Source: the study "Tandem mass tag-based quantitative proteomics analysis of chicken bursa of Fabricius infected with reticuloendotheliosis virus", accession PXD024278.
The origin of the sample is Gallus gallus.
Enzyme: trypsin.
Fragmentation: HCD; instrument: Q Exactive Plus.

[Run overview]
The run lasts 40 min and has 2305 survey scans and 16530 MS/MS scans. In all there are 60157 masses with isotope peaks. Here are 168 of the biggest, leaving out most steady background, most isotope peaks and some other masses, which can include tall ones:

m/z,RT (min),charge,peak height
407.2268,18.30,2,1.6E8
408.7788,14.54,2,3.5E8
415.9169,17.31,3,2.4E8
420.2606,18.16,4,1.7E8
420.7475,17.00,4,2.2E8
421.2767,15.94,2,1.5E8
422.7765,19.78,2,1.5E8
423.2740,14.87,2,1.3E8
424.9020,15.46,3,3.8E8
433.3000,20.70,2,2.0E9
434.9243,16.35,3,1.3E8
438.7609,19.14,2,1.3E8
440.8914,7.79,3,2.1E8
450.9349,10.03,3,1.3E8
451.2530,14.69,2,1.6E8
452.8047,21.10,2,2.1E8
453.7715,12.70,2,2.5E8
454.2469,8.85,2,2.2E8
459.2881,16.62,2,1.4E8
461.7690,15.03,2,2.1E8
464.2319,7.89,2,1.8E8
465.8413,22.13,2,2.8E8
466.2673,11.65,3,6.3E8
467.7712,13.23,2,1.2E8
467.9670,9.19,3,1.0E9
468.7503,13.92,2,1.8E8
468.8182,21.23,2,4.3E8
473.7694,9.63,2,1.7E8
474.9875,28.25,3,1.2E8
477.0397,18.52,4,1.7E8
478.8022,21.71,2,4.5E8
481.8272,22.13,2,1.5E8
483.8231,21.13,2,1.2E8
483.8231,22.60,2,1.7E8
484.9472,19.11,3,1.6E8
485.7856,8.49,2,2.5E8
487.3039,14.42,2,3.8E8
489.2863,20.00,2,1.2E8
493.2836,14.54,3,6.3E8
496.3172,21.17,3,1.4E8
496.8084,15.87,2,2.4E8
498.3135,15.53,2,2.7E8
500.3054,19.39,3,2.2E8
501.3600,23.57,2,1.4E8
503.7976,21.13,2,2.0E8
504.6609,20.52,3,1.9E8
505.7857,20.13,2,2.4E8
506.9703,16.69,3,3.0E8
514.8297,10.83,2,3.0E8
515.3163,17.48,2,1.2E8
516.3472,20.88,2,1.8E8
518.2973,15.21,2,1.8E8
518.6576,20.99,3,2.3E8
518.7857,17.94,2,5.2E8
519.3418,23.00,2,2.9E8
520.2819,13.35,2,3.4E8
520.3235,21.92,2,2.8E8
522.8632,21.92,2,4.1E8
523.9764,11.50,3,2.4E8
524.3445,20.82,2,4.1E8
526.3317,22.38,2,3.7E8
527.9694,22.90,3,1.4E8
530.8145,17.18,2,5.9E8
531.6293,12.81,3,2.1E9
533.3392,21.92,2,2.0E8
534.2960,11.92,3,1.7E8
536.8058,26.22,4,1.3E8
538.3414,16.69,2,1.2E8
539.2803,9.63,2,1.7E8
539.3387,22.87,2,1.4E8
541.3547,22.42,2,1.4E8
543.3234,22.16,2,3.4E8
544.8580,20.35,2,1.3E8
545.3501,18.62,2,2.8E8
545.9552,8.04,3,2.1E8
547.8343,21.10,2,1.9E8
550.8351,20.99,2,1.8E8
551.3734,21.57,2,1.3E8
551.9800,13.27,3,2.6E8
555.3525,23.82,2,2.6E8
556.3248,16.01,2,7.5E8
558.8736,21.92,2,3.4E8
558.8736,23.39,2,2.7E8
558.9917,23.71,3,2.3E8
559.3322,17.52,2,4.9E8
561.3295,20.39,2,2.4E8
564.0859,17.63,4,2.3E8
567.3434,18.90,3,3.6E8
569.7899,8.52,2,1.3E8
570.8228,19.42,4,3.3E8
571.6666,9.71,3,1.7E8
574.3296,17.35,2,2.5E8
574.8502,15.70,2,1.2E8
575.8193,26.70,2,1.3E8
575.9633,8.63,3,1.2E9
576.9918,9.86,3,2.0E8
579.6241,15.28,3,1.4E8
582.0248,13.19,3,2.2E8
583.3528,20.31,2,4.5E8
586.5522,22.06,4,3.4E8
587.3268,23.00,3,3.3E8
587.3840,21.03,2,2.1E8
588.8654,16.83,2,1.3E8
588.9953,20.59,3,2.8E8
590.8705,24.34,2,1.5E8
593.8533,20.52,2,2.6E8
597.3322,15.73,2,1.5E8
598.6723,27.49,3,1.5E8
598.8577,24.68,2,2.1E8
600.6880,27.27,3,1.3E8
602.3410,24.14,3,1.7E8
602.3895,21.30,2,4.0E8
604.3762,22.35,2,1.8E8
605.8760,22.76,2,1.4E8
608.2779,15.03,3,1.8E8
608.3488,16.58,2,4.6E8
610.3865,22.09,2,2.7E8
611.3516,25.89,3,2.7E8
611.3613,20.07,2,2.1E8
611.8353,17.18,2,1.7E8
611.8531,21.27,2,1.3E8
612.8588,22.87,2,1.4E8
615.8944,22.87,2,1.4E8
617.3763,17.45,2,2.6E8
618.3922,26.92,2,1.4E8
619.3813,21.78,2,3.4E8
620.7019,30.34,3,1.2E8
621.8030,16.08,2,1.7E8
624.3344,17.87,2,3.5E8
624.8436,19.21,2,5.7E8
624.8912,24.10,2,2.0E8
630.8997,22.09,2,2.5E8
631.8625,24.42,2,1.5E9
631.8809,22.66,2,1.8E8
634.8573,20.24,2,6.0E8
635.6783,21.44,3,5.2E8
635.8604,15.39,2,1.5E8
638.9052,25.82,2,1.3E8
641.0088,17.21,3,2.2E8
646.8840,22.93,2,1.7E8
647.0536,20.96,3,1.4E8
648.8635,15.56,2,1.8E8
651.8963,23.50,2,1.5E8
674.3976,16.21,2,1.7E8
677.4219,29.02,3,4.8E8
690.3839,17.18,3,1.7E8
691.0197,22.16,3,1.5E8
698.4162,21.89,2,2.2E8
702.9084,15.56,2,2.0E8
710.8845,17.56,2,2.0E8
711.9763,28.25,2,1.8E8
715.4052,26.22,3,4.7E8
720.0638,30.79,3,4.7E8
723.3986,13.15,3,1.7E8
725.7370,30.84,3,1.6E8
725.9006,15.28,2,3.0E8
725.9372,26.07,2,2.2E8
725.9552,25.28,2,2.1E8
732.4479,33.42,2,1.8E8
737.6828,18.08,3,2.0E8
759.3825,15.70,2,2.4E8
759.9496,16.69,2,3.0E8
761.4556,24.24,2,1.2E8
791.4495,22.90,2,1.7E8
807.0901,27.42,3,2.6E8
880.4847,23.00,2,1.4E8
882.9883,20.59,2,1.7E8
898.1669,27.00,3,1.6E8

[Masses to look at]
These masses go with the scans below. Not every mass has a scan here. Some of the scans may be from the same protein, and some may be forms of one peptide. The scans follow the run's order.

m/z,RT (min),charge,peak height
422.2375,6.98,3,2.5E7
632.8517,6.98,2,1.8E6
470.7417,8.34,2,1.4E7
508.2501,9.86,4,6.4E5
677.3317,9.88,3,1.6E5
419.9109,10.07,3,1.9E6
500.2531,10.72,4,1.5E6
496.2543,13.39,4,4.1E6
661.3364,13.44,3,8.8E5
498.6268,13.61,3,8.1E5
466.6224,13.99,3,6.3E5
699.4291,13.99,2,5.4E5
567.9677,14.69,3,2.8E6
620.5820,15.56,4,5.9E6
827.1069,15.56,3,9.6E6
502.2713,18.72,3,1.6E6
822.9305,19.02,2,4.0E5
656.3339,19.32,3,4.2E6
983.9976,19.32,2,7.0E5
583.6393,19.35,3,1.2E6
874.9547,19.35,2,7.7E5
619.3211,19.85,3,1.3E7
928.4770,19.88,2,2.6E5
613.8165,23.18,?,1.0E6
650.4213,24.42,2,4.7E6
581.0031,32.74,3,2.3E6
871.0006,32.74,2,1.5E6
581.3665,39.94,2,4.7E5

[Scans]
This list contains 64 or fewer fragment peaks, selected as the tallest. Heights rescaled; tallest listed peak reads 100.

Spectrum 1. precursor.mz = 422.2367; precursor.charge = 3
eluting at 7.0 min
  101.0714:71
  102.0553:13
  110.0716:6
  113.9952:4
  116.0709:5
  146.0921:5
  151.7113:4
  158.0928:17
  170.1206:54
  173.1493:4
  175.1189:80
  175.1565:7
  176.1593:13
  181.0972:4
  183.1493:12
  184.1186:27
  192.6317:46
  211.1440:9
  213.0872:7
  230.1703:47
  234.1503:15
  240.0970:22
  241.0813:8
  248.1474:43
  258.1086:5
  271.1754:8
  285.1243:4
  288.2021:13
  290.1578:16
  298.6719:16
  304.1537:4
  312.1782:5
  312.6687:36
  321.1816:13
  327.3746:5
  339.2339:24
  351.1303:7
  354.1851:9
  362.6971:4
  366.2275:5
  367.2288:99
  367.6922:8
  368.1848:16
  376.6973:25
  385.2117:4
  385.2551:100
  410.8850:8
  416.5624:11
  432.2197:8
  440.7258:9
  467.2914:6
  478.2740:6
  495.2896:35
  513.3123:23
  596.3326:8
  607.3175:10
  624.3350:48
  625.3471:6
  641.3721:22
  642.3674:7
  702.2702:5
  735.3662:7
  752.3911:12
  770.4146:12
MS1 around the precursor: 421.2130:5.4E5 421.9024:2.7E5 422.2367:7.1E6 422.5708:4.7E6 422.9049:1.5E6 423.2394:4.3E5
Interpretation: [+229.1629]-HQEQQPLR
Certainty: 0.99
Lower-ranked matches: none in contention
Source protein: Histone-arginine methyltransferase CARM1 (PRMT4, A0A2D3I4C6)
Peak annotations:
- immonium Q, 101.0714
- immonium E, 102.0553
- immonium H, 110.0716
- y1-NH3, 158.0928
- y1, 175.1189
- internal PL-CO, 183.1493
- b1(2+), 184.1186
- internal PL, 211.1440
- tag ion, 230.1703
- internal QE-H2O, 240.0970
- b2(2+), 248.1474
- internal QE, 258.1086
- y2-NH3, 271.1754
- y2, 288.2021
- b3-NH3(2+), 304.1537
- b3(2+), 312.6687
- a1, 339.2339
- b1, 367.2288
- b4-H2O(2+), 367.6922
- b4-NH3(2+), 368.1848
- b4(2+), 376.6973
- y3, 385.2551
- prec-NH3(3+), 416.5624
- b5(2+), 440.7258
- a2, 467.2914
- b2, 495.2896
- y4, 513.3123
- a3, 596.3326
- b3, 624.3350
- y5, 641.3721
- b4-NH3, 735.3662
- b4, 752.3911
- y6, 770.4146

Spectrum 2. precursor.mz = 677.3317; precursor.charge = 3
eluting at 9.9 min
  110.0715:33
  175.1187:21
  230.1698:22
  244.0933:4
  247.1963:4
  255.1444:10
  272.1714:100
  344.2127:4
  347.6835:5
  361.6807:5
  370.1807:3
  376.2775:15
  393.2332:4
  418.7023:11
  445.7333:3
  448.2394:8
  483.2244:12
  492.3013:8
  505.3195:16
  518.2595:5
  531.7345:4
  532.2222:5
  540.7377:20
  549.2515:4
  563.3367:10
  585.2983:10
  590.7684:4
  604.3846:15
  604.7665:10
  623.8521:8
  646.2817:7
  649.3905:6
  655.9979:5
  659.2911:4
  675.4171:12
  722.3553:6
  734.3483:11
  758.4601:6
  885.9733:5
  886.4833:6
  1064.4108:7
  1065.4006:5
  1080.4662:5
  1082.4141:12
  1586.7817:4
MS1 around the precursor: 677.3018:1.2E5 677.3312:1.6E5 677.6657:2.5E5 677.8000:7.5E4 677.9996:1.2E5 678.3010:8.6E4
Interpretation: [+229.1629]-W[+31.9898]HHNEDQM[+15.9949]AVEK[+229.1629]
Certainty: 0.90
Lower-ranked matches: none in contention
Source protein: Transaldolase (TALDO1, A0A1D5PC23)
Peak annotations:
- immonium H, 110.0715
- tag ion, 230.1698
- b3(2+), 361.6807
- y1, 376.2775
- b4(2+), 418.7023
- b1, 448.2394
- b5(2+), 483.2244
- y2, 505.3195
- b6-H2O(2+), 531.7345
- b6-NH3(2+), 532.2222
- b6(2+), 540.7377
- b2, 585.2983
- y3, 604.3846
- b7(2+), 604.7665
- prec-CH4SO(3+), 655.9979
- y4, 675.4171
- b3, 722.3553
- y5-CH4SO, 758.4601
- b6, 1080.4662

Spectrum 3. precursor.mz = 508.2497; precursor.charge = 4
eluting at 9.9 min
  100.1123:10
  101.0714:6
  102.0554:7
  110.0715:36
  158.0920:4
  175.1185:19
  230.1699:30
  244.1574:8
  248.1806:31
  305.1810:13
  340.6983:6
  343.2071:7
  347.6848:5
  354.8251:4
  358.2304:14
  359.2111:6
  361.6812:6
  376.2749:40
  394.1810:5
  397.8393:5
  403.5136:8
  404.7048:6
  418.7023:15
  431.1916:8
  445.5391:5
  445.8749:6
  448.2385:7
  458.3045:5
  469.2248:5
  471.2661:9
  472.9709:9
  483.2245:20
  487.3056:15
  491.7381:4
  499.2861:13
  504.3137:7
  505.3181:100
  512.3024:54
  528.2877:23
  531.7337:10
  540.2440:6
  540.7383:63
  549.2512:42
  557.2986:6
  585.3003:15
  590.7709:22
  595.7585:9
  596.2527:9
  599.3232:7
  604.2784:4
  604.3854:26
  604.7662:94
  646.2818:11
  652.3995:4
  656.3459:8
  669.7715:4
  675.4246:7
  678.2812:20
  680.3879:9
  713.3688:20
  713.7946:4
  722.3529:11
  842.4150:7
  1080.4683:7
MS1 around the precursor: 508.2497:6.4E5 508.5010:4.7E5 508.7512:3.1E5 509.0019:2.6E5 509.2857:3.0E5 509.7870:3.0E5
Same neutral mass as scan 2, in a different charge state and at about the same time. Shared peaks include that scan's b5(2+), b6, b6(2+), b7(2+), y1, y2, y3 and y4.
Interpretation: [+229.1629]-W[+31.9898]HHNEDQM[+15.9949]AVEK[+229.1629]
Certainty: 0.90
Lower-ranked matches: none in contention
Source protein: Transaldolase (TALDO1, A0A1D5PC23)
Peak annotations:
- immonium Q, 101.0714
- immonium E, 102.0554
- immonium H, 110.0715
- tag ion, 230.1699
- y2-H2O(2+), 244.1574
- b3(2+), 361.6812
- y1, 376.2749
- b7(3+), 403.5136
- b4(2+), 418.7023
- b1, 448.2385
- b5(2+), 483.2245
- y2-H2O, 487.3056
- y2, 505.3181
- b6-H2O(2+), 531.7337
- b6(2+), 540.7383
- a2, 557.2986
- b2, 585.3003
- b7-H2O(2+), 595.7585
- b7-NH3(2+), 596.2527
- y3, 604.3854
- b7(2+), 604.7662
- b8-NH3(2+), 669.7715
- y4, 675.4246
- b8(2+), 678.2812
- b3, 722.3529
- b6, 1080.4683

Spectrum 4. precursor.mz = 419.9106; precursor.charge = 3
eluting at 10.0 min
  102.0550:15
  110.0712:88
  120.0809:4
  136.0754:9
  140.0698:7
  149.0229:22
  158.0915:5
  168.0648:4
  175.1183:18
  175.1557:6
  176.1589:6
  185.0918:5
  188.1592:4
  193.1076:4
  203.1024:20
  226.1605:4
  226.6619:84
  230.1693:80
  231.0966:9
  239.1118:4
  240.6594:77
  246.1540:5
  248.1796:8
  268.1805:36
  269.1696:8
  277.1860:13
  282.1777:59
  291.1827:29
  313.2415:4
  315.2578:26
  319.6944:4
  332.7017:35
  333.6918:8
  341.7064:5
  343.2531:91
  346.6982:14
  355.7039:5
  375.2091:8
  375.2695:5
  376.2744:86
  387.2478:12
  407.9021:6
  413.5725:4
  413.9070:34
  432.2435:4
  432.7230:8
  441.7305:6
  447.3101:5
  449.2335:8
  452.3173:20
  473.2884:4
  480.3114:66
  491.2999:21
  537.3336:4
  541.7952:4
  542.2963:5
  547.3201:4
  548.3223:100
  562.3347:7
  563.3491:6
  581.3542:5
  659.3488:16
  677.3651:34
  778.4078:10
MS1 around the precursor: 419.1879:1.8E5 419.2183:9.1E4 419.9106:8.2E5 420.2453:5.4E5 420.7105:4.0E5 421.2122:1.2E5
Interpretation: [+229.1629]-IHTEGDK[+229.1629]
Certainty: 0.50
Lower-ranked matches: [+229.1629]-LHTEGDK[+229.1629] - 0.50
Source protein: Complement component 1 Q subcomponent-binding protein, mitochondrial (C1QBP, A0A8V1AMS0)
Peak annotations, taking the likeliest candidate:
- immonium E, 102.0550
- immonium H, 110.0712
- internal TE-CO, 203.1024
- tag ion, 230.1693
- internal TE, 231.0966
- internal HT, 239.1118
- b2(2+), 240.6594
- y2(2+), 246.1540
- b3-H2O(2+), 282.1777
- b3(2+), 291.1827
- a1, 315.2578
- b1, 343.2531
- b4-H2O(2+), 346.6982
- b4(2+), 355.7039
- b5-H2O(2+), 375.2091
- y1, 376.2744
- prec-H2O(3+), 413.9070
- b6-H2O(2+), 432.7230
- b6(2+), 441.7305
- y6-H2O(2+), 449.2335
- a2, 452.3173
- y2-H2O, 473.2884
- b2, 480.3114
- y2, 491.2999
- y3, 548.3223
- b3-H2O, 563.3491
- b3, 581.3542
- y4-H2O, 659.3488
- y4, 677.3651
- y5, 778.4078

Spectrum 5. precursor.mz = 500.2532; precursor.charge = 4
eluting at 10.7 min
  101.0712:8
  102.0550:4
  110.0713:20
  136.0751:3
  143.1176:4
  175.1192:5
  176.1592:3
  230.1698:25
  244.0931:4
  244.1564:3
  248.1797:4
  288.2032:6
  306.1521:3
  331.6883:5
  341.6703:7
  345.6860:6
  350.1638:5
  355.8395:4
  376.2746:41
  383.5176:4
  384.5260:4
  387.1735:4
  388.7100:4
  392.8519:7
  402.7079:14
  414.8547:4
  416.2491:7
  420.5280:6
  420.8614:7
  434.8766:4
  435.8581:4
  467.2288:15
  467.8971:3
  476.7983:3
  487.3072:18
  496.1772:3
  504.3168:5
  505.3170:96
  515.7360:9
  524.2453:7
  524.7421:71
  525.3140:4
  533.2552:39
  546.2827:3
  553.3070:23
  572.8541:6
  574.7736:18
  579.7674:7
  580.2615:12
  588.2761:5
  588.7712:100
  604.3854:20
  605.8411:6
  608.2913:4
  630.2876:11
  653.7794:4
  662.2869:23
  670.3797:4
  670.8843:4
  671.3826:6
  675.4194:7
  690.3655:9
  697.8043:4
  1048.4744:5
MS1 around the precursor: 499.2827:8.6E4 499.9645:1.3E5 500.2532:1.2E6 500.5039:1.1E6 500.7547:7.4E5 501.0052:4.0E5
Relative to scan 3, this peptide measures about 31.99 Da lighter. The peaks in common include scan 3's y1, y2, y3 and y4. Moved by the same mass, divided by the ion's charge: that scan's b1 to 416.2491, b2 to 553.3070, b3 to 690.3655, b3(2+) to 345.6860, b4(2+) to 402.7079.
Interpretation: [+229.1629]-WHHNEDQM[+15.9949]AVEK[+229.1629]
Certainty: 0.99
Lower-ranked matches: none in contention
Source protein: Transaldolase (TALDO1, A0A1D5PC23)
Peak annotations:
- immonium Q, 101.0712
- immonium E, 102.0550
- immonium H, 110.0713
- tag ion, 230.1698
- internal NE, 244.0931
- y2-H2O(2+), 244.1564
- b3(2+), 345.6860
- b6(3+), 350.1638
- y1, 376.2746
- b7(3+), 392.8519
- b4(2+), 402.7079
- b1, 416.2491
- b5(2+), 467.2288
- y2-H2O, 487.3072
- internal HNED, 496.1772
- y2, 505.3170
- b6-H2O(2+), 515.7360
- b6(2+), 524.7421
- a2, 525.3140
- b2, 553.3070
- b7-H2O(2+), 579.7674
- b7-NH3(2+), 580.2615
- b7(2+), 588.7712
- y3, 604.3854
- b8-NH3(2+), 653.7794
- b8(2+), 662.2869
- y4, 675.4194
- b3, 690.3655
- b9(2+), 697.8043
- b6, 1048.4744

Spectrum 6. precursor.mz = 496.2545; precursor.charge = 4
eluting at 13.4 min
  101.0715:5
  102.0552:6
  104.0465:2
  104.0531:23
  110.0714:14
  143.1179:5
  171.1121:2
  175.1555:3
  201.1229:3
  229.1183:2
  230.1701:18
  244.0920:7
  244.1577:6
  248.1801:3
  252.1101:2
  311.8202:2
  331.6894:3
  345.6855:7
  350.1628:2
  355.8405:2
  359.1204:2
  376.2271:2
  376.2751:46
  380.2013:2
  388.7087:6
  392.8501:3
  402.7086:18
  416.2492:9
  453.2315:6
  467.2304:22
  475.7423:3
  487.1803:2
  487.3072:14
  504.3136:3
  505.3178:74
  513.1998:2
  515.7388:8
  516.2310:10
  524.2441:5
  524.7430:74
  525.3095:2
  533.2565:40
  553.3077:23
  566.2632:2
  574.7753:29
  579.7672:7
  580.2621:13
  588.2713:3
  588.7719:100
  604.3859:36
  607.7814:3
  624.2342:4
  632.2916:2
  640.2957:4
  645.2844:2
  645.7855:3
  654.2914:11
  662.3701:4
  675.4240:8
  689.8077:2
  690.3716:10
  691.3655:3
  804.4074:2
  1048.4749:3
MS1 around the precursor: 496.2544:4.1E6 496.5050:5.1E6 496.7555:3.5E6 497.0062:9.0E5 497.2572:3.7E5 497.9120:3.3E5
Compared with scan 5, this peptide measures about 15.99 Da lighter. The peaks in common include scan 5's b6(2+), b6(3+), b7(2+), b7(3+), y1, y2, y3 and y4. Shifted by that mass, divided by the ion's charge: that scan's b8(2+) to 654.2914, b9(2+) to 689.8077.
Interpretation: [+229.1629]-WHHNEDQMAVEK[+229.1629]
Certainty: 0.99
Lower-ranked matches: none in contention
Source protein: Transaldolase (TALDO1, A0A1D5PC23)
Peak annotations:
- immonium Q, 101.0715
- immonium E, 102.0552
- immonium M, 104.0531
- immonium H, 110.0714
- internal AV-CO, 143.1179
- internal AV, 171.1121
- internal VE-CO, 201.1229
- internal VE, 229.1183
- tag ion, 230.1701
- internal NE, 244.0920
- y2-H2O(2+), 244.1577
- internal HN, 252.1101
- b5(3+), 311.8202
- b3(2+), 345.6855
- b6(3+), 350.1628
- internal NED, 359.1204
- y1, 376.2751
- b7(3+), 392.8501
- b4(2+), 402.7086
- b1, 416.2492
- b5(2+), 467.2304
- internal NEDQ, 487.1803
- y2-H2O, 487.3072
- y2, 505.3178
- b6-H2O(2+), 515.7388
- b6-NH3(2+), 516.2310
- b6(2+), 524.7430
- a2, 525.3095
- b2, 553.3077
- b7-H2O(2+), 579.7672
- b7-NH3(2+), 580.2621
- b7(2+), 588.7719
- y3, 604.3859
- b8-H2O(2+), 645.2844
- b8-H2O(2+)+i, 645.7855
- b8(2+), 654.2914
- a3, 662.3701
- y4, 675.4240
- b9(2+), 689.8077
- b3, 690.3716
- b4, 804.4074
- b6, 1048.4749

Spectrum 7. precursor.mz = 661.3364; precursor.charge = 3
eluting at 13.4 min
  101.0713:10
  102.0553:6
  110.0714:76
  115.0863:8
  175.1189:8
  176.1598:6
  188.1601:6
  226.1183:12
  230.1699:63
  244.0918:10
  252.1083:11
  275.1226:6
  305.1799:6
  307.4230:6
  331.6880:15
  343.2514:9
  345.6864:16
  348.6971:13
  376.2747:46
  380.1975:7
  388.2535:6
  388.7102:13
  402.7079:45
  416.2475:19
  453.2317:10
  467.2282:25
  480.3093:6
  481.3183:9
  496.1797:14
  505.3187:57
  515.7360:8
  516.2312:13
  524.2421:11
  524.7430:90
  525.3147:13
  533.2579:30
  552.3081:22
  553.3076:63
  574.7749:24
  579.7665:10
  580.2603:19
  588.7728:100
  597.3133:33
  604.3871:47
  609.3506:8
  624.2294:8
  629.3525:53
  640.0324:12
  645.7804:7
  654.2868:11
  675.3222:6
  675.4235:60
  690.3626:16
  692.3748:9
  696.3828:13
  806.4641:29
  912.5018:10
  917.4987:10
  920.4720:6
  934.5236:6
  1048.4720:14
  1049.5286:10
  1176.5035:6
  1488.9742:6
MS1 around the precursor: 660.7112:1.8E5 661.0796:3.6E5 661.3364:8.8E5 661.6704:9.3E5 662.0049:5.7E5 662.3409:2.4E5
The same neutral mass as scan 6, at another charge and at about the same time. The peaks in common include that scan's b6, b6(2+), b7(2+), b8(2+), y1, y2, y3 and y4.
Interpretation: [+229.1629]-WHHNEDQMAVEK[+229.1629]
Certainty: 0.99
Lower-ranked matches: none in contention
Source protein: Transaldolase (TALDO1, A0A1D5PC23)
Peak annotations:
- immonium Q, 101.0713
- immonium E, 102.0553
- immonium H, 110.0714
- tag ion, 230.1699
- internal NE, 244.0918
- internal HN, 252.1083
- internal HH, 275.1226
- b3(2+), 345.6864
- y1, 376.2747
- a1, 388.2535
- b4(2+), 402.7079
- b1, 416.2475
- b5(2+), 467.2282
- internal HNED, 496.1797
- y2, 505.3187
- b6-H2O(2+), 515.7360
- b6-NH3(2+), 516.2312
- b6(2+), 524.7430
- a2, 525.3147
- b2, 553.3076
- b7-H2O(2+), 579.7665
- b7-NH3(2+), 580.2603
- b7(2+), 588.7728
- y3, 604.3871
- b8-NH3(2+), 645.7804
- b8(2+), 654.2868
- y4, 675.4235
- b3, 690.3626
- y5, 806.4641
- y6-NH3, 917.4987
- y6, 934.5236
- b6, 1048.4720

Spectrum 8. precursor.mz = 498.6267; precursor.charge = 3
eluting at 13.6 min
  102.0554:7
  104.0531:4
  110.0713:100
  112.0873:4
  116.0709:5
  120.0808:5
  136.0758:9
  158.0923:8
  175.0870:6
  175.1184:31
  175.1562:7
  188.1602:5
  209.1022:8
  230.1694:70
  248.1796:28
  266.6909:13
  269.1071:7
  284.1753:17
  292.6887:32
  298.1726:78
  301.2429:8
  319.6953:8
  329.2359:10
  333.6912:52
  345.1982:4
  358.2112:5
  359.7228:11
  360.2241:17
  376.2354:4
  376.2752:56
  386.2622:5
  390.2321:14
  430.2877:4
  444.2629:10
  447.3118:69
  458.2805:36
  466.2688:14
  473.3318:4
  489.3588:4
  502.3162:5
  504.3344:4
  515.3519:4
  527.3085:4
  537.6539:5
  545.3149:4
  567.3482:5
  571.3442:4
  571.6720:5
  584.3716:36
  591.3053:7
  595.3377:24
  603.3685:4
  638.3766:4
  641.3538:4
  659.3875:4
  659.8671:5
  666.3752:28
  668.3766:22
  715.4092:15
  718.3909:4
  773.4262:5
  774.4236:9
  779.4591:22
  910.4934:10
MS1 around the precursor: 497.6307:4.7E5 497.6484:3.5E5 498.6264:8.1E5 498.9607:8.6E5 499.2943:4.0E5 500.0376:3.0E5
Interpretation: [+229.1629]-VEHALMHAK[+229.1629]
Certainty: 0.99
Lower-ranked matches: none in contention
Source protein: Ring finger protein 175 (RNF175, A0A8V0X5N9)
Peak annotations:
- immonium E, 102.0554
- immonium M, 104.0531
- immonium H, 110.0713
- internal HA, 209.1022
- tag ion, 230.1694
- internal MH, 269.1071
- y3-NH3(2+), 284.1753
- y3(2+), 292.6887
- b3(2+), 298.1726
- a1, 301.2429
- b1, 329.2359
- b4(2+), 333.6912
- y4(2+), 358.2112
- y1, 376.2752
- b5(2+), 390.2321
- a2, 430.2877
- y2, 447.3118
- b2, 458.2805
- a3, 567.3482
- y3, 584.3716
- b3, 595.3377
- a4, 638.3766
- b4, 666.3752
- y4, 715.4092
- b5, 779.4591
- b6, 910.4934

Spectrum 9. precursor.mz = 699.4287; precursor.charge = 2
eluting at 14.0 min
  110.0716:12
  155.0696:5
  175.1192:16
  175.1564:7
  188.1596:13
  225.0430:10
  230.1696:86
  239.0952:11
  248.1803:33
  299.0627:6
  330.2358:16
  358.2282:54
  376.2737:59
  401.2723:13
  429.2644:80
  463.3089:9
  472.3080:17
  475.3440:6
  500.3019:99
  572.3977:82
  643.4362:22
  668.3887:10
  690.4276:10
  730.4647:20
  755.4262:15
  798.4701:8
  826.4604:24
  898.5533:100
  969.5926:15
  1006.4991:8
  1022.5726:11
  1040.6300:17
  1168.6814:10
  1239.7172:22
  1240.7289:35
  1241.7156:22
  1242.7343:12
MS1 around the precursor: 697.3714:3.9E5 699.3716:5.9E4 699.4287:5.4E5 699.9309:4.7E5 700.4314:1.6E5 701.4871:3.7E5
Interpretation: [+229.1629]-QAAPASAPVK[+229.1629]
Certainty: 0.99
Lower-ranked matches: none in contention
Source protein: Regulation of nuclear pre-mRNA domain-containing protein 2 (RPRD2, A0A8V1ADY4)
Peak annotations:
- tag ion, 230.1696
- a1, 330.2358
- b1, 358.2282
- y1, 376.2737
- a2, 401.2723
- b2, 429.2644
- a3, 472.3080
- y2, 475.3440
- b3, 500.3019
- y3, 572.3977
- y4, 643.4362
- b5, 668.3887
- prec-H2O(2+), 690.4276
- y5, 730.4647
- b6, 755.4262
- a7, 798.4701
- b7, 826.4604
- y7, 898.5533
- y8, 969.5926
- b9, 1022.5726
- y9, 1040.6300

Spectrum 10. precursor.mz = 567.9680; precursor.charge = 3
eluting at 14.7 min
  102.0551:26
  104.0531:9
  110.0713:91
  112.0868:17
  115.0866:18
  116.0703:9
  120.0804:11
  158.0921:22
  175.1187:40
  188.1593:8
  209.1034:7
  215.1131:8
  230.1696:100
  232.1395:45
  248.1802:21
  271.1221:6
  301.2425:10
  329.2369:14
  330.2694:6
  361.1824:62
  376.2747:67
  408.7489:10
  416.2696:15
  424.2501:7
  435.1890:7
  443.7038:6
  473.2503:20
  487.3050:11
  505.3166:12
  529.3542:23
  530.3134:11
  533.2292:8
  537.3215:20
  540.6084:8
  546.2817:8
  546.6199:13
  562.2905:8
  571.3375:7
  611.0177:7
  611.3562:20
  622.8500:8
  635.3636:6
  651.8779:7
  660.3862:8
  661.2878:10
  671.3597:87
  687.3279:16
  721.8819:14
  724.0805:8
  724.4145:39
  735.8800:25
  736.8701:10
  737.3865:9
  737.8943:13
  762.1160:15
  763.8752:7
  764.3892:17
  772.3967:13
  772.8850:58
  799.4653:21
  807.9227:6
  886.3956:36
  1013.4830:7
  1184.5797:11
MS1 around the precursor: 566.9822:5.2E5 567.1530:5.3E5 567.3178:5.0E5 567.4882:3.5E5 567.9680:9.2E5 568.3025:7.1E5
Interpretation: [+229.1629]-VSLMRPQQGDEGR
Certainty: 0.99
Lower-ranked matches: none in contention
Source protein: Anthrax toxin receptor (ANTXR2, A0A8V0XIC1)
Peak annotations:
- immonium E, 102.0551
- immonium M, 104.0531
- immonium R-NH3, 112.0868
- y1-NH3, 158.0921
- y1, 175.1187
- y2-NH3, 215.1131
- tag ion, 230.1696
- y2, 232.1395
- a1, 301.2425
- b1, 329.2369
- y3, 361.1824
- b5(2+), 408.7489
- b2, 416.2696
- y8-NH3(2+), 435.1890
- y8(2+), 443.7038
- b3, 529.3542
- y5, 533.2292
- prec-NH3(3+), 562.2905
- b4, 660.3862
- y6, 661.2878
- b10(2+), 671.3597
- y12(2+), 687.3279
- b11(2+), 735.8800
- b12(2+), 764.3892
- b5-NH3, 799.4653
- y8, 886.3956

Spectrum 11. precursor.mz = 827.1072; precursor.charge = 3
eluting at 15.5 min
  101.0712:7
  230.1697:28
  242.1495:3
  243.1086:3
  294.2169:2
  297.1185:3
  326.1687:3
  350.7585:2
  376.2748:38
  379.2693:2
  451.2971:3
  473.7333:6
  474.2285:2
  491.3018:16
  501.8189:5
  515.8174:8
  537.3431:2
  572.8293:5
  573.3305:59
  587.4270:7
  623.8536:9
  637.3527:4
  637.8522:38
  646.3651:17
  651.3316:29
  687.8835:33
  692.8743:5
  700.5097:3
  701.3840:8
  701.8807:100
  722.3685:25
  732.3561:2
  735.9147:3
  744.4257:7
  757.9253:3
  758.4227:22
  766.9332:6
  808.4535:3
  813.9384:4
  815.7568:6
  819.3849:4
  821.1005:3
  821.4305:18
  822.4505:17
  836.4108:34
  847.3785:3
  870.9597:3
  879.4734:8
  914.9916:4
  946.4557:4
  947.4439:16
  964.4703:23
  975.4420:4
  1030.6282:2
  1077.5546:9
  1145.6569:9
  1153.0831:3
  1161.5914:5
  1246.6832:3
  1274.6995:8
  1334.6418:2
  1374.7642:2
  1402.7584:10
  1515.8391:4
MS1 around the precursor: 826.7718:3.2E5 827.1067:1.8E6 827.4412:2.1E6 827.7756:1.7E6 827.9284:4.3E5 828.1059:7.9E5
Interpretation: [+229.1629]-K[+229.1629]LGGSEDEQIQNAC[+57.0215]DK[+229.1629]
Certainty: 0.99
Lower-ranked matches: none in contention
Source protein: Transaldolase (TALDO1, A0A1D5PC23)
Peak annotations:
- immonium Q, 101.0712
- tag ion, 230.1697
- internal QI, 242.1495
- internal QN, 243.1086
- b1(2+), 294.2169
- y3(2+), 326.1687
- b2(2+), 350.7585
- y1, 376.2748
- b3(2+), 379.2693
- b5(2+), 451.2971
- y6-H2O(2+), 473.7333
- y6-NH3(2+), 474.2285
- y2, 491.3018
- b6(2+), 515.8174
- b7(2+), 573.3305
- b1, 587.4270
- b8(2+), 637.8522
- y3, 651.3316
- b9-H2O(2+), 692.8743
- b2, 700.5097
- b9(2+), 701.8807
- y4, 722.3685
- b10(2+), 758.4227
- b11-NH3(2+), 813.9384
- y5-NH3, 819.3849
- prec-H2O(3+), 821.1005
- prec-NH3(3+), 821.4305
- b11(2+), 822.4505
- y5, 836.4108
- b12-NH3(2+), 870.9597
- b12(2+), 879.4734
- b13(2+), 914.9916
- y6-H2O, 946.4557
- y6-NH3, 947.4439
- y6, 964.4703
- b6, 1030.6282
- y7, 1077.5546
- b7, 1145.6569
- b8, 1274.6995
- y9, 1334.6418
- a9, 1374.7642
- b9, 1402.7584
- b10, 1515.8391

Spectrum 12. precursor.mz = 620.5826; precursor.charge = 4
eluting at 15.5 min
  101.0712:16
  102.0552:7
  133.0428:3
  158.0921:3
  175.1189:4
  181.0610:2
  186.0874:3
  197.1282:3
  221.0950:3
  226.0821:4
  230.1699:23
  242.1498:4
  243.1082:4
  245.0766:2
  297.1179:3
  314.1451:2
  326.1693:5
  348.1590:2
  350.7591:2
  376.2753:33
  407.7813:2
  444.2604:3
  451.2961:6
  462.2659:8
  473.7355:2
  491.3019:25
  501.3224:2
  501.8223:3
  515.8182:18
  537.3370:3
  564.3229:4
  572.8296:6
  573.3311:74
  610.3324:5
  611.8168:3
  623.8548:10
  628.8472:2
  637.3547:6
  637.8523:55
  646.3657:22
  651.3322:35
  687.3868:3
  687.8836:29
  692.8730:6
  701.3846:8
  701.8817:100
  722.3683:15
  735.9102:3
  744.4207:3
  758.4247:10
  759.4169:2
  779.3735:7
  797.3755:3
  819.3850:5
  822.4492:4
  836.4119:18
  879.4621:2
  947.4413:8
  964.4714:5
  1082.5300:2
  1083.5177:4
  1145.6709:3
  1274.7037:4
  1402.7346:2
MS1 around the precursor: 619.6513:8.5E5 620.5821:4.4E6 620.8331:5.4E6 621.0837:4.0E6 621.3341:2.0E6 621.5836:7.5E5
The same neutral mass as scan 11, in a different charge state and at about the same time. Shared peaks include scan 11's b11(2+), y1, y2, y3, y3(2+), y4, y5 and y6.
Interpretation: [+229.1629]-K[+229.1629]LGGSEDEQIQNAC[+57.0215]DK[+229.1629]
Certainty: 0.99
Lower-ranked matches: none in contention
Source protein: Transaldolase (TALDO1, A0A1D5PC23)
Peak annotations:
- immonium Q, 101.0712
- immonium E, 102.0552
- immonium C(cam), 133.0428
- internal NA-CO, 158.0921
- internal NA, 186.0874
- tag ion, 230.1699
- internal QI, 242.1498
- internal QN, 243.1082
- internal ED, 245.0766
- internal QNA, 314.1451
- y3(2+), 326.1693
- b2(2+), 350.7591
- y1, 376.2753
- b4(2+), 407.7813
- b5(2+), 451.2961
- y6-H2O(2+), 473.7355
- y2, 491.3019
- b6(2+), 515.8182
- b7-H2O(2+), 564.3229
- b7(2+), 573.3311
- b8-H2O(2+), 628.8472
- b8(2+), 637.8523
- y3, 651.3322
- b9-H2O(2+), 692.8730
- b9(2+), 701.8817
- y4, 722.3683
- b10(2+), 758.4247
- y5-NH3, 819.3850
- b11(2+), 822.4492
- y5, 836.4119
- y6-NH3, 947.4413
- y6, 964.4714
- b8, 1274.7037

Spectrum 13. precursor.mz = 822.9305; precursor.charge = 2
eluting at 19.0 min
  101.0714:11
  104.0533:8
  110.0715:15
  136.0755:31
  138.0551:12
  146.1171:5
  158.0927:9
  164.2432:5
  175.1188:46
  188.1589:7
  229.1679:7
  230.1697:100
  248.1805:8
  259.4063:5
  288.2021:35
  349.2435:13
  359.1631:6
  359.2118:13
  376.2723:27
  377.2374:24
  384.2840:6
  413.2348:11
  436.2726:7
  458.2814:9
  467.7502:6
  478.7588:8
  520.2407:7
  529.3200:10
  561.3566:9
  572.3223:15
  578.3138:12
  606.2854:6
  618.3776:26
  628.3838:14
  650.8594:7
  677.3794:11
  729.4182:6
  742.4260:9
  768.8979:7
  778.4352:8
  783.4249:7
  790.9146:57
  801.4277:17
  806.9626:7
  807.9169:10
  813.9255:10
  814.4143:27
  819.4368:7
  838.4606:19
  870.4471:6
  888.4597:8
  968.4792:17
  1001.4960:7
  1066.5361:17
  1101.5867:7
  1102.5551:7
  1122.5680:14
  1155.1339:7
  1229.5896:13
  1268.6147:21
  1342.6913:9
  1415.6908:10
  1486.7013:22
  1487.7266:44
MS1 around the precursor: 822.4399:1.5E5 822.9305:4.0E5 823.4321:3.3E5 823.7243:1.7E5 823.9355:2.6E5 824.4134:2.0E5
Interpretation: [+229.1629]-FSNVTSSNYIQR
Certainty: 0.99
Lower-ranked matches: none in contention
Source protein: Ceramide synthase 4 (CERS4, A0A8V1AD91)
Peak annotations:
- immonium Q, 101.0714
- immonium Y, 136.0755
- y1-NH3, 158.0927
- y1, 175.1188
- tag ion, 230.1697
- a1, 349.2435
- b1, 377.2374
- a2, 436.2726
- b3, 578.3138
- b4, 677.3794
- b5, 778.4352
- prec-H2O(2+), 813.9255
- prec-NH3(2+), 814.4143
- y8, 968.4792
- b8, 1066.5361
- b9, 1229.5896
- y11, 1268.6147
- b10, 1342.6913

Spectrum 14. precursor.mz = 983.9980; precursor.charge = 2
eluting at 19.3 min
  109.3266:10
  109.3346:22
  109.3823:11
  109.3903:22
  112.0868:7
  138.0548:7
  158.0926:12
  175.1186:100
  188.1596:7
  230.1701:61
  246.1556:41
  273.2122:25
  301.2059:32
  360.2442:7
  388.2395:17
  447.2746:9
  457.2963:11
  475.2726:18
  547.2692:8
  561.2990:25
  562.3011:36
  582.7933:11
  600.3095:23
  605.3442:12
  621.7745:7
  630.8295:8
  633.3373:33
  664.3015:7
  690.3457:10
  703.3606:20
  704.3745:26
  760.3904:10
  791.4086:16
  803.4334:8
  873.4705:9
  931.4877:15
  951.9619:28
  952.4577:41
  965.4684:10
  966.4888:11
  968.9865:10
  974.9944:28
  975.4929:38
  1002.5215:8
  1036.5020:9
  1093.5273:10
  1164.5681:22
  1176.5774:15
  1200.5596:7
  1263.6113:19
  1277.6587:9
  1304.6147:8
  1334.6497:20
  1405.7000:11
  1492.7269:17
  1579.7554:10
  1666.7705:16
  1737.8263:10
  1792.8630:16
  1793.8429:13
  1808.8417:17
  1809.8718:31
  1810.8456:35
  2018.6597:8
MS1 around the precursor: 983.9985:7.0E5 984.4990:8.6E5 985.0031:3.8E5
Interpretation: [+229.1629]-ASSSAASSSAGALEASLDR
Certainty: 0.99
Lower-ranked matches: none in contention
Source protein: Regulation of nuclear pre-mRNA domain-containing protein 2 (RPRD2, A0A8V1ADY4)
Peak annotations:
- immonium R-NH3, 112.0868
- y1-NH3, 158.0926
- y1, 175.1186
- tag ion, 230.1701
- a1, 273.2122
- b1, 301.2059
- a2, 360.2442
- b2, 388.2395
- a3, 447.2746
- b3, 475.2726
- y5, 561.2990
- b4, 562.3011
- a5, 605.3442
- b5, 633.3373
- y6, 690.3457
- y15(2+), 703.3606
- b6, 704.3745
- b7, 791.4086
- y7, 803.4334
- y9, 931.4877
- b9, 965.4684
- prec-H2O(2+), 974.9944
- prec-NH3(2+), 975.4929
- y10, 1002.5215
- b10, 1036.5020
- b11, 1093.5273
- b12, 1164.5681
- y12, 1176.5774
- y13, 1263.6113
- b13, 1277.6587
- y14, 1334.6497
- y15, 1405.7000
- y16, 1492.7269
- y17, 1579.7554
- y18, 1666.7705
- b18, 1792.8630

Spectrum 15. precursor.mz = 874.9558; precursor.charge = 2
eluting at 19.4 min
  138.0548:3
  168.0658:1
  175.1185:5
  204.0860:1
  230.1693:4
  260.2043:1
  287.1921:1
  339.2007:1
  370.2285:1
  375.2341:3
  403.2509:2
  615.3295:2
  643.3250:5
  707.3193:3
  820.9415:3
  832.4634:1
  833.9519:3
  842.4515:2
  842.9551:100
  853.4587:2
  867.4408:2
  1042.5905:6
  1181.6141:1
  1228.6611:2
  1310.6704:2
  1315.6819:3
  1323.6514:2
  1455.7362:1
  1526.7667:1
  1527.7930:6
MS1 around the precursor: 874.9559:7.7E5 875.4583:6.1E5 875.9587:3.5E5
Interpretation: [+229.1629]-GM[+15.9949]SGEPIQTVESIR
Certainty: 0.90
Lower-ranked matches: none in contention
Source protein: Regulation of nuclear pre-mRNA domain-containing protein 2 (RPRD2, A0A8V1ADY4)
Peak annotations:
- y1, 175.1185
- tag ion, 230.1693
- b1, 287.1921
- b2-CH4SO, 370.2285
- y3, 375.2341
- b5-CH4SO, 643.3250
- b5, 707.3193
- y7, 832.4634
- prec-CH4SO(2+), 842.9551
- b7-CH4SO, 853.4587
- y9, 1042.5905
- y11, 1228.6611
- b11-CH4SO, 1310.6704
- y12, 1315.6819

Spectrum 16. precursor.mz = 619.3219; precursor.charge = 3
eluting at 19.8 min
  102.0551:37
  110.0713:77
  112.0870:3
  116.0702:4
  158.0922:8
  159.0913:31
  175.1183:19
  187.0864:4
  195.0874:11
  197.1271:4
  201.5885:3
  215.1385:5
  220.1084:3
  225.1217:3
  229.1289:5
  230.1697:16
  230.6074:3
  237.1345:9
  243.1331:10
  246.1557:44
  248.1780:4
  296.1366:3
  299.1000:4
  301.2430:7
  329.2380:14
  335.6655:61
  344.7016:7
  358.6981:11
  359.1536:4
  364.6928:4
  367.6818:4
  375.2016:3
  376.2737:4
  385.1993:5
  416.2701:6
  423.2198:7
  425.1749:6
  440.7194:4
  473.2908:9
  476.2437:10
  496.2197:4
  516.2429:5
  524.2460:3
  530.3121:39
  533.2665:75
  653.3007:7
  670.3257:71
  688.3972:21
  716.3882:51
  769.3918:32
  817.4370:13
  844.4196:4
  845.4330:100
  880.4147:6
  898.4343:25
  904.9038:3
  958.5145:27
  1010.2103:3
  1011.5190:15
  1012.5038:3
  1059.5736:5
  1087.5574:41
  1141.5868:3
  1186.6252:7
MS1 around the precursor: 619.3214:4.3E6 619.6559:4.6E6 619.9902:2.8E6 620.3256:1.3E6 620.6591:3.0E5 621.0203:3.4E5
Interpretation: [+229.1629]-VSGGWELEVHGTEAR
Certainty: 0.99
Lower-ranked matches: none in contention
Source protein: Complement component 1 Q subcomponent-binding protein, mitochondrial (C1QBP, A0A8V1AMS0)
Peak annotations:
- immonium E, 102.0551
- immonium H, 110.0713
- immonium R-NH3, 112.0870
- y1-NH3, 158.0922
- immonium W, 159.0913
- y1, 175.1183
- internal HG, 195.0874
- internal EL-CO, 215.1385
- internal EL-H2O, 225.1217
- y2-NH3, 229.1289
- tag ion, 230.1697
- internal VH, 237.1345
- internal EL, 243.1331
- y2, 246.1557
- internal HGT, 296.1366
- a1, 301.2430
- b1, 329.2380
- y6(2+), 335.6655
- internal GTEA, 359.1536
- y3, 375.2016
- y7(2+), 385.1993
- b2, 416.2701
- internal HGTE, 425.1749
- y8-H2O(2+), 440.7194
- b3, 473.2908
- y4, 476.2437
- y5-NH3, 516.2429
- b4, 530.3121
- y5, 533.2665
- y6-NH3, 653.3007
- y6, 670.3257
- a5, 688.3972
- b5, 716.3882
- y7, 769.3918
- a6, 817.4370
- b6, 845.4330
- y8, 898.4343
- b7, 958.5145
- y9, 1011.5190
- b8, 1087.5574
- b9, 1186.6252

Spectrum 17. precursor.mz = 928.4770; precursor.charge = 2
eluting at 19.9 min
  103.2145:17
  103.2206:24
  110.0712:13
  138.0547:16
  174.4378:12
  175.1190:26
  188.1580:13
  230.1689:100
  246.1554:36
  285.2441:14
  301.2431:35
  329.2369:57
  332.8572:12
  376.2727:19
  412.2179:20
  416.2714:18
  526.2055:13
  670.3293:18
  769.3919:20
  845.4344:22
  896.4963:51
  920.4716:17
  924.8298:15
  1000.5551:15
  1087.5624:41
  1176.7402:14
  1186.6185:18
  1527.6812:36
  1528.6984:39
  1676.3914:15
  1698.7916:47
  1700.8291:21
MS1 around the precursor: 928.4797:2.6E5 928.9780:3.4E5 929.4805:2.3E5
The same neutral mass as scan 16, in a different charge state and at about the same time. Recurring here: scan 16's b2, b6, b8, b9, y1, y2, y6 and y7.
Interpretation: [+229.1629]-VSGGWELEVHGTEAR
Certainty: 0.99
Lower-ranked matches: none in contention
Source protein: Complement component 1 Q subcomponent-binding protein, mitochondrial (C1QBP, A0A8V1AMS0)
Peak annotations:
- immonium H, 110.0712
- y1, 175.1190
- tag ion, 230.1689
- y2, 246.1554
- a1, 301.2431
- b1, 329.2369
- b2, 416.2714
- y6, 670.3293
- y7, 769.3919
- b6, 845.4344
- b8, 1087.5624
- b9, 1186.6185

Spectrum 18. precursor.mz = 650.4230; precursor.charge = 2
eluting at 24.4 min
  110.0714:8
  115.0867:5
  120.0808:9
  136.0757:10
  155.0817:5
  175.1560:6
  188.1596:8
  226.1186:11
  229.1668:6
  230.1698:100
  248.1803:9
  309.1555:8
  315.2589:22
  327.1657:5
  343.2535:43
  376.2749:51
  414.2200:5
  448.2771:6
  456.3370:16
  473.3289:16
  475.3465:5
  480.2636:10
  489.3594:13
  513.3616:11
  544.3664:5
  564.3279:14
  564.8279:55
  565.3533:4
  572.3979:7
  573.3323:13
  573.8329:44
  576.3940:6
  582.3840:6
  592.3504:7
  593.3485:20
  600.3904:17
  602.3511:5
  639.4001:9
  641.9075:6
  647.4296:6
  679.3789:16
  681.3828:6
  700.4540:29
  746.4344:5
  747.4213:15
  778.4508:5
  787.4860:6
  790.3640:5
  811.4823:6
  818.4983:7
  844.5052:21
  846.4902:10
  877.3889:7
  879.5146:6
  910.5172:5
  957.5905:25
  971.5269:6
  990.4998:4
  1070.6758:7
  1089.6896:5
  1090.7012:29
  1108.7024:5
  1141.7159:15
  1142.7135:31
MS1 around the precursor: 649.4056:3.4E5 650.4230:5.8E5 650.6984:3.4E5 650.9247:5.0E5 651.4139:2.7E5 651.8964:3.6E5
Interpretation: [+229.1629]-ILGSPNLK[+229.1629]
Certainty: 0.90
Lower-ranked matches: none in contention
Source protein: Sodium/potassium-transporting ATPase subunit beta-3 (ATP1B3, P33879)
Peak annotations:
- tag ion, 230.1698
- a1, 315.2589
- b1, 343.2535
- y1, 376.2749
- b2, 456.3370
- y2, 489.3594
- b3, 513.3616
- a4, 572.3979
- b4-H2O, 582.3840
- b4, 600.3904
- prec-NH3(2+), 641.9075
- y4, 700.4540
- y5, 787.4860
- b6, 811.4823
- y6, 844.5052
- y7, 957.5905

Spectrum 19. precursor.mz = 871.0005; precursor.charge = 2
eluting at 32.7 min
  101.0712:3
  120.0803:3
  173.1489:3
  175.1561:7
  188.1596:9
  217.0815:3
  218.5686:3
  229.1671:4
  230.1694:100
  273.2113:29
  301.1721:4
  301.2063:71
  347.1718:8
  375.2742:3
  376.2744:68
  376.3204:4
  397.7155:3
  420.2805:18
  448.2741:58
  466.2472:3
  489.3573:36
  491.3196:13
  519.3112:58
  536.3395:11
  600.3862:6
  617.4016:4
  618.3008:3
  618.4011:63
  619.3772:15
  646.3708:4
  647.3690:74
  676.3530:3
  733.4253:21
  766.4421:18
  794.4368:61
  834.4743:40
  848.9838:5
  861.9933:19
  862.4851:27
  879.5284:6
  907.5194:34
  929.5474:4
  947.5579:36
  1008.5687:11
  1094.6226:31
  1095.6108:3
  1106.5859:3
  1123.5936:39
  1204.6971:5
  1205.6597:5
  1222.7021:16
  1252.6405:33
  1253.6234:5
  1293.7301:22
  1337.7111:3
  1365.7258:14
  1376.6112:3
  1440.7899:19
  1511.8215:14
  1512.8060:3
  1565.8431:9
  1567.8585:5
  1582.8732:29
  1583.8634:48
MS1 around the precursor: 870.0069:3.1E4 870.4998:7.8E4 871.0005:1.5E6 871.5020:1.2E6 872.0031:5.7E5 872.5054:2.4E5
Interpretation: [+229.1629]-AFAQFLTDEIK[+229.1629]
Certainty: 0.99
Lower-ranked matches: none in contention
Source protein: Complement component 1 Q subcomponent-binding protein, mitochondrial (C1QBP, A0A8V1AMS0)
Peak annotations:
- immonium Q, 101.0712
- immonium F, 120.0803
- internal TD, 217.0815
- tag ion, 230.1694
- a1, 273.2113
- b1, 301.2063
- internal FAQ, 347.1718
- y1, 376.2744
- a2, 420.2805
- b2, 448.2741
- y2, 489.3573
- a3, 491.3196
- b3, 519.3112
- y3-H2O, 600.3862
- y3, 618.4011
- a4, 619.3772
- b4, 647.3690
- y4, 733.4253
- a5, 766.4421
- b5, 794.4368
- y5, 834.4743
- prec-H2O(2+), 861.9933
- prec-NH3(2+), 862.4851
- a6, 879.5284
- b6, 907.5194
- y6-H2O, 929.5474
- y6, 947.5579
- b7, 1008.5687
- y7, 1094.6226
- b8, 1123.5936
- y8-NH3, 1205.6597
- b9, 1252.6405
- y9, 1293.7301
- b10, 1365.7258
- y10, 1440.7899

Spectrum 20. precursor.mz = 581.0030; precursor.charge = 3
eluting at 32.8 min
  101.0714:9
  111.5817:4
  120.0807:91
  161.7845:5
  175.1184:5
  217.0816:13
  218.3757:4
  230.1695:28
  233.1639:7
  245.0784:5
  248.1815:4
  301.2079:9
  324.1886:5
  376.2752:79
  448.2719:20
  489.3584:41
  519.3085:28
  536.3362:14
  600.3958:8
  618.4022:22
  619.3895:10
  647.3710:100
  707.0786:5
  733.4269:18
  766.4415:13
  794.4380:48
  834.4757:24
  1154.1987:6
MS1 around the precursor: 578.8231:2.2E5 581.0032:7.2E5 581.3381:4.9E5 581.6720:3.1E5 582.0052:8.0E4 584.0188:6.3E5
The same neutral mass as scan 19, in a different charge state and at about the same time. The peaks in common include scan 19's b3, b4, b5, y1, y2, y3, y4 and y5.
Interpretation: [+229.1629]-AFAQFLTDEIK[+229.1629]
Certainty: 0.99
Lower-ranked matches: none in contention
Source protein: Complement component 1 Q subcomponent-binding protein, mitochondrial (C1QBP, A0A8V1AMS0)
Peak annotations:
- immonium Q, 101.0714
- immonium F, 120.0807
- internal TD, 217.0816
- tag ion, 230.1695
- internal DE, 245.0784
- b1, 301.2079
- y1, 376.2752
- b2, 448.2719
- y2, 489.3584
- b3, 519.3085
- y3-H2O, 600.3958
- y3, 618.4022
- b4, 647.3710
- y4, 733.4269
- a5, 766.4415
- b5, 794.4380
- y5, 834.4757

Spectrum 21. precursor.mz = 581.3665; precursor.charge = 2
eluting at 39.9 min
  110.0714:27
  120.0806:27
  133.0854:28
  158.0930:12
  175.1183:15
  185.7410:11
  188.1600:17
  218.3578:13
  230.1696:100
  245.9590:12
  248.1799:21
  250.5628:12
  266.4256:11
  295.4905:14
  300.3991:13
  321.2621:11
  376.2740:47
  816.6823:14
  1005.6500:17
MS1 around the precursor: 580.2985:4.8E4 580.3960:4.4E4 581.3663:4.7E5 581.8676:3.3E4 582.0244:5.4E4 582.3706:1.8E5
Interpretation: no peptide assigned

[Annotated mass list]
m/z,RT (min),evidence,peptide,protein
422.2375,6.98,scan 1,[+229.1629]-HQEQQPLR,PRMT4
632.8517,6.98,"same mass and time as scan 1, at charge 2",[+229.1629]-HQEQQPLR,PRMT4
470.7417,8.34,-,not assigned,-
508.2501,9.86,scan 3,[+229.1629]-W[+31.9898]HHNEDQM[+15.9949]AVEK[+229.1629],TALDO1
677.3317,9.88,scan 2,[+229.1629]-W[+31.9898]HHNEDQM[+15.9949]AVEK[+229.1629],TALDO1
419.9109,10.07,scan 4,[+229.1629]-IHTEGDK[+229.1629] (I or L uncertain),C1QBP
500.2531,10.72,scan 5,[+229.1629]-WHHNEDQM[+15.9949]AVEK[+229.1629],TALDO1
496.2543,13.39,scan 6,[+229.1629]-WHHNEDQMAVEK[+229.1629],TALDO1
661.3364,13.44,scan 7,[+229.1629]-WHHNEDQMAVEK[+229.1629],TALDO1
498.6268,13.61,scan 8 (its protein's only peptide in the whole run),[+229.1629]-VEHALMHAK[+229.1629],RNF175 (rests on one peptide)
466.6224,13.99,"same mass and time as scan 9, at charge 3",[+229.1629]-QAAPASAPVK[+229.1629],RPRD2
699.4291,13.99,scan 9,[+229.1629]-QAAPASAPVK[+229.1629],RPRD2
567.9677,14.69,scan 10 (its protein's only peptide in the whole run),[+229.1629]-VSLMRPQQGDEGR,ANTXR2 (rests on one peptide)
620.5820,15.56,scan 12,[+229.1629]-K[+229.1629]LGGSEDEQIQNAC[+57.0215]DK[+229.1629],TALDO1
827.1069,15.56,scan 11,[+229.1629]-K[+229.1629]LGGSEDEQIQNAC[+57.0215]DK[+229.1629],TALDO1
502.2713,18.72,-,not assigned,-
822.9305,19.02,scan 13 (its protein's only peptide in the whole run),[+229.1629]-FSNVTSSNYIQR,CERS4 (rests on one peptide)
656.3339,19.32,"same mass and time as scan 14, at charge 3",[+229.1629]-ASSSAASSSAGALEASLDR,RPRD2
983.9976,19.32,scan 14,[+229.1629]-ASSSAASSSAGALEASLDR,RPRD2
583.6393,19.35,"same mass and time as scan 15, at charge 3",[+229.1629]-GM[+15.9949]SGEPIQTVESIR,RPRD2
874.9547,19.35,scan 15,[+229.1629]-GM[+15.9949]SGEPIQTVESIR,RPRD2
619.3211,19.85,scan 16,[+229.1629]-VSGGWELEVHGTEAR,C1QBP
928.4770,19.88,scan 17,[+229.1629]-VSGGWELEVHGTEAR,C1QBP
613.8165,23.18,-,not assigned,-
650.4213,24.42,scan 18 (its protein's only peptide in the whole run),[+229.1629]-ILGSPNLK[+229.1629],ATP1B3 (rests on one peptide)
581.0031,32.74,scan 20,[+229.1629]-AFAQFLTDEIK[+229.1629],C1QBP
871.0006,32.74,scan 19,[+229.1629]-AFAQFLTDEIK[+229.1629],C1QBP
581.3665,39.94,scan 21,not assigned,-

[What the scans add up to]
- Scans 2, 3, 5, 6, 7, 11 and 12: 2 peptides of Transaldolase (TALDO1, A0A1D5PC23). These scans cover residues 71-86 and 296-307 of its 337 residues.
- Scans 4, 16, 17, 19 and 20: 3 peptides of Complement component 1 Q subcomponent-binding protein, mitochondrial (C1QBP, A0A8V1AMS0). These scans cover residues 72-89 and 103-117 of its 278 residues.
- Scans 9, 14 and 15: 3 peptides of Regulation of nuclear pre-mRNA domain-containing protein 2 (RPRD2, A0A8V1ADY4). These scans cover residues 11-29, 393-402 and 1107-1120 of its 1450 residues.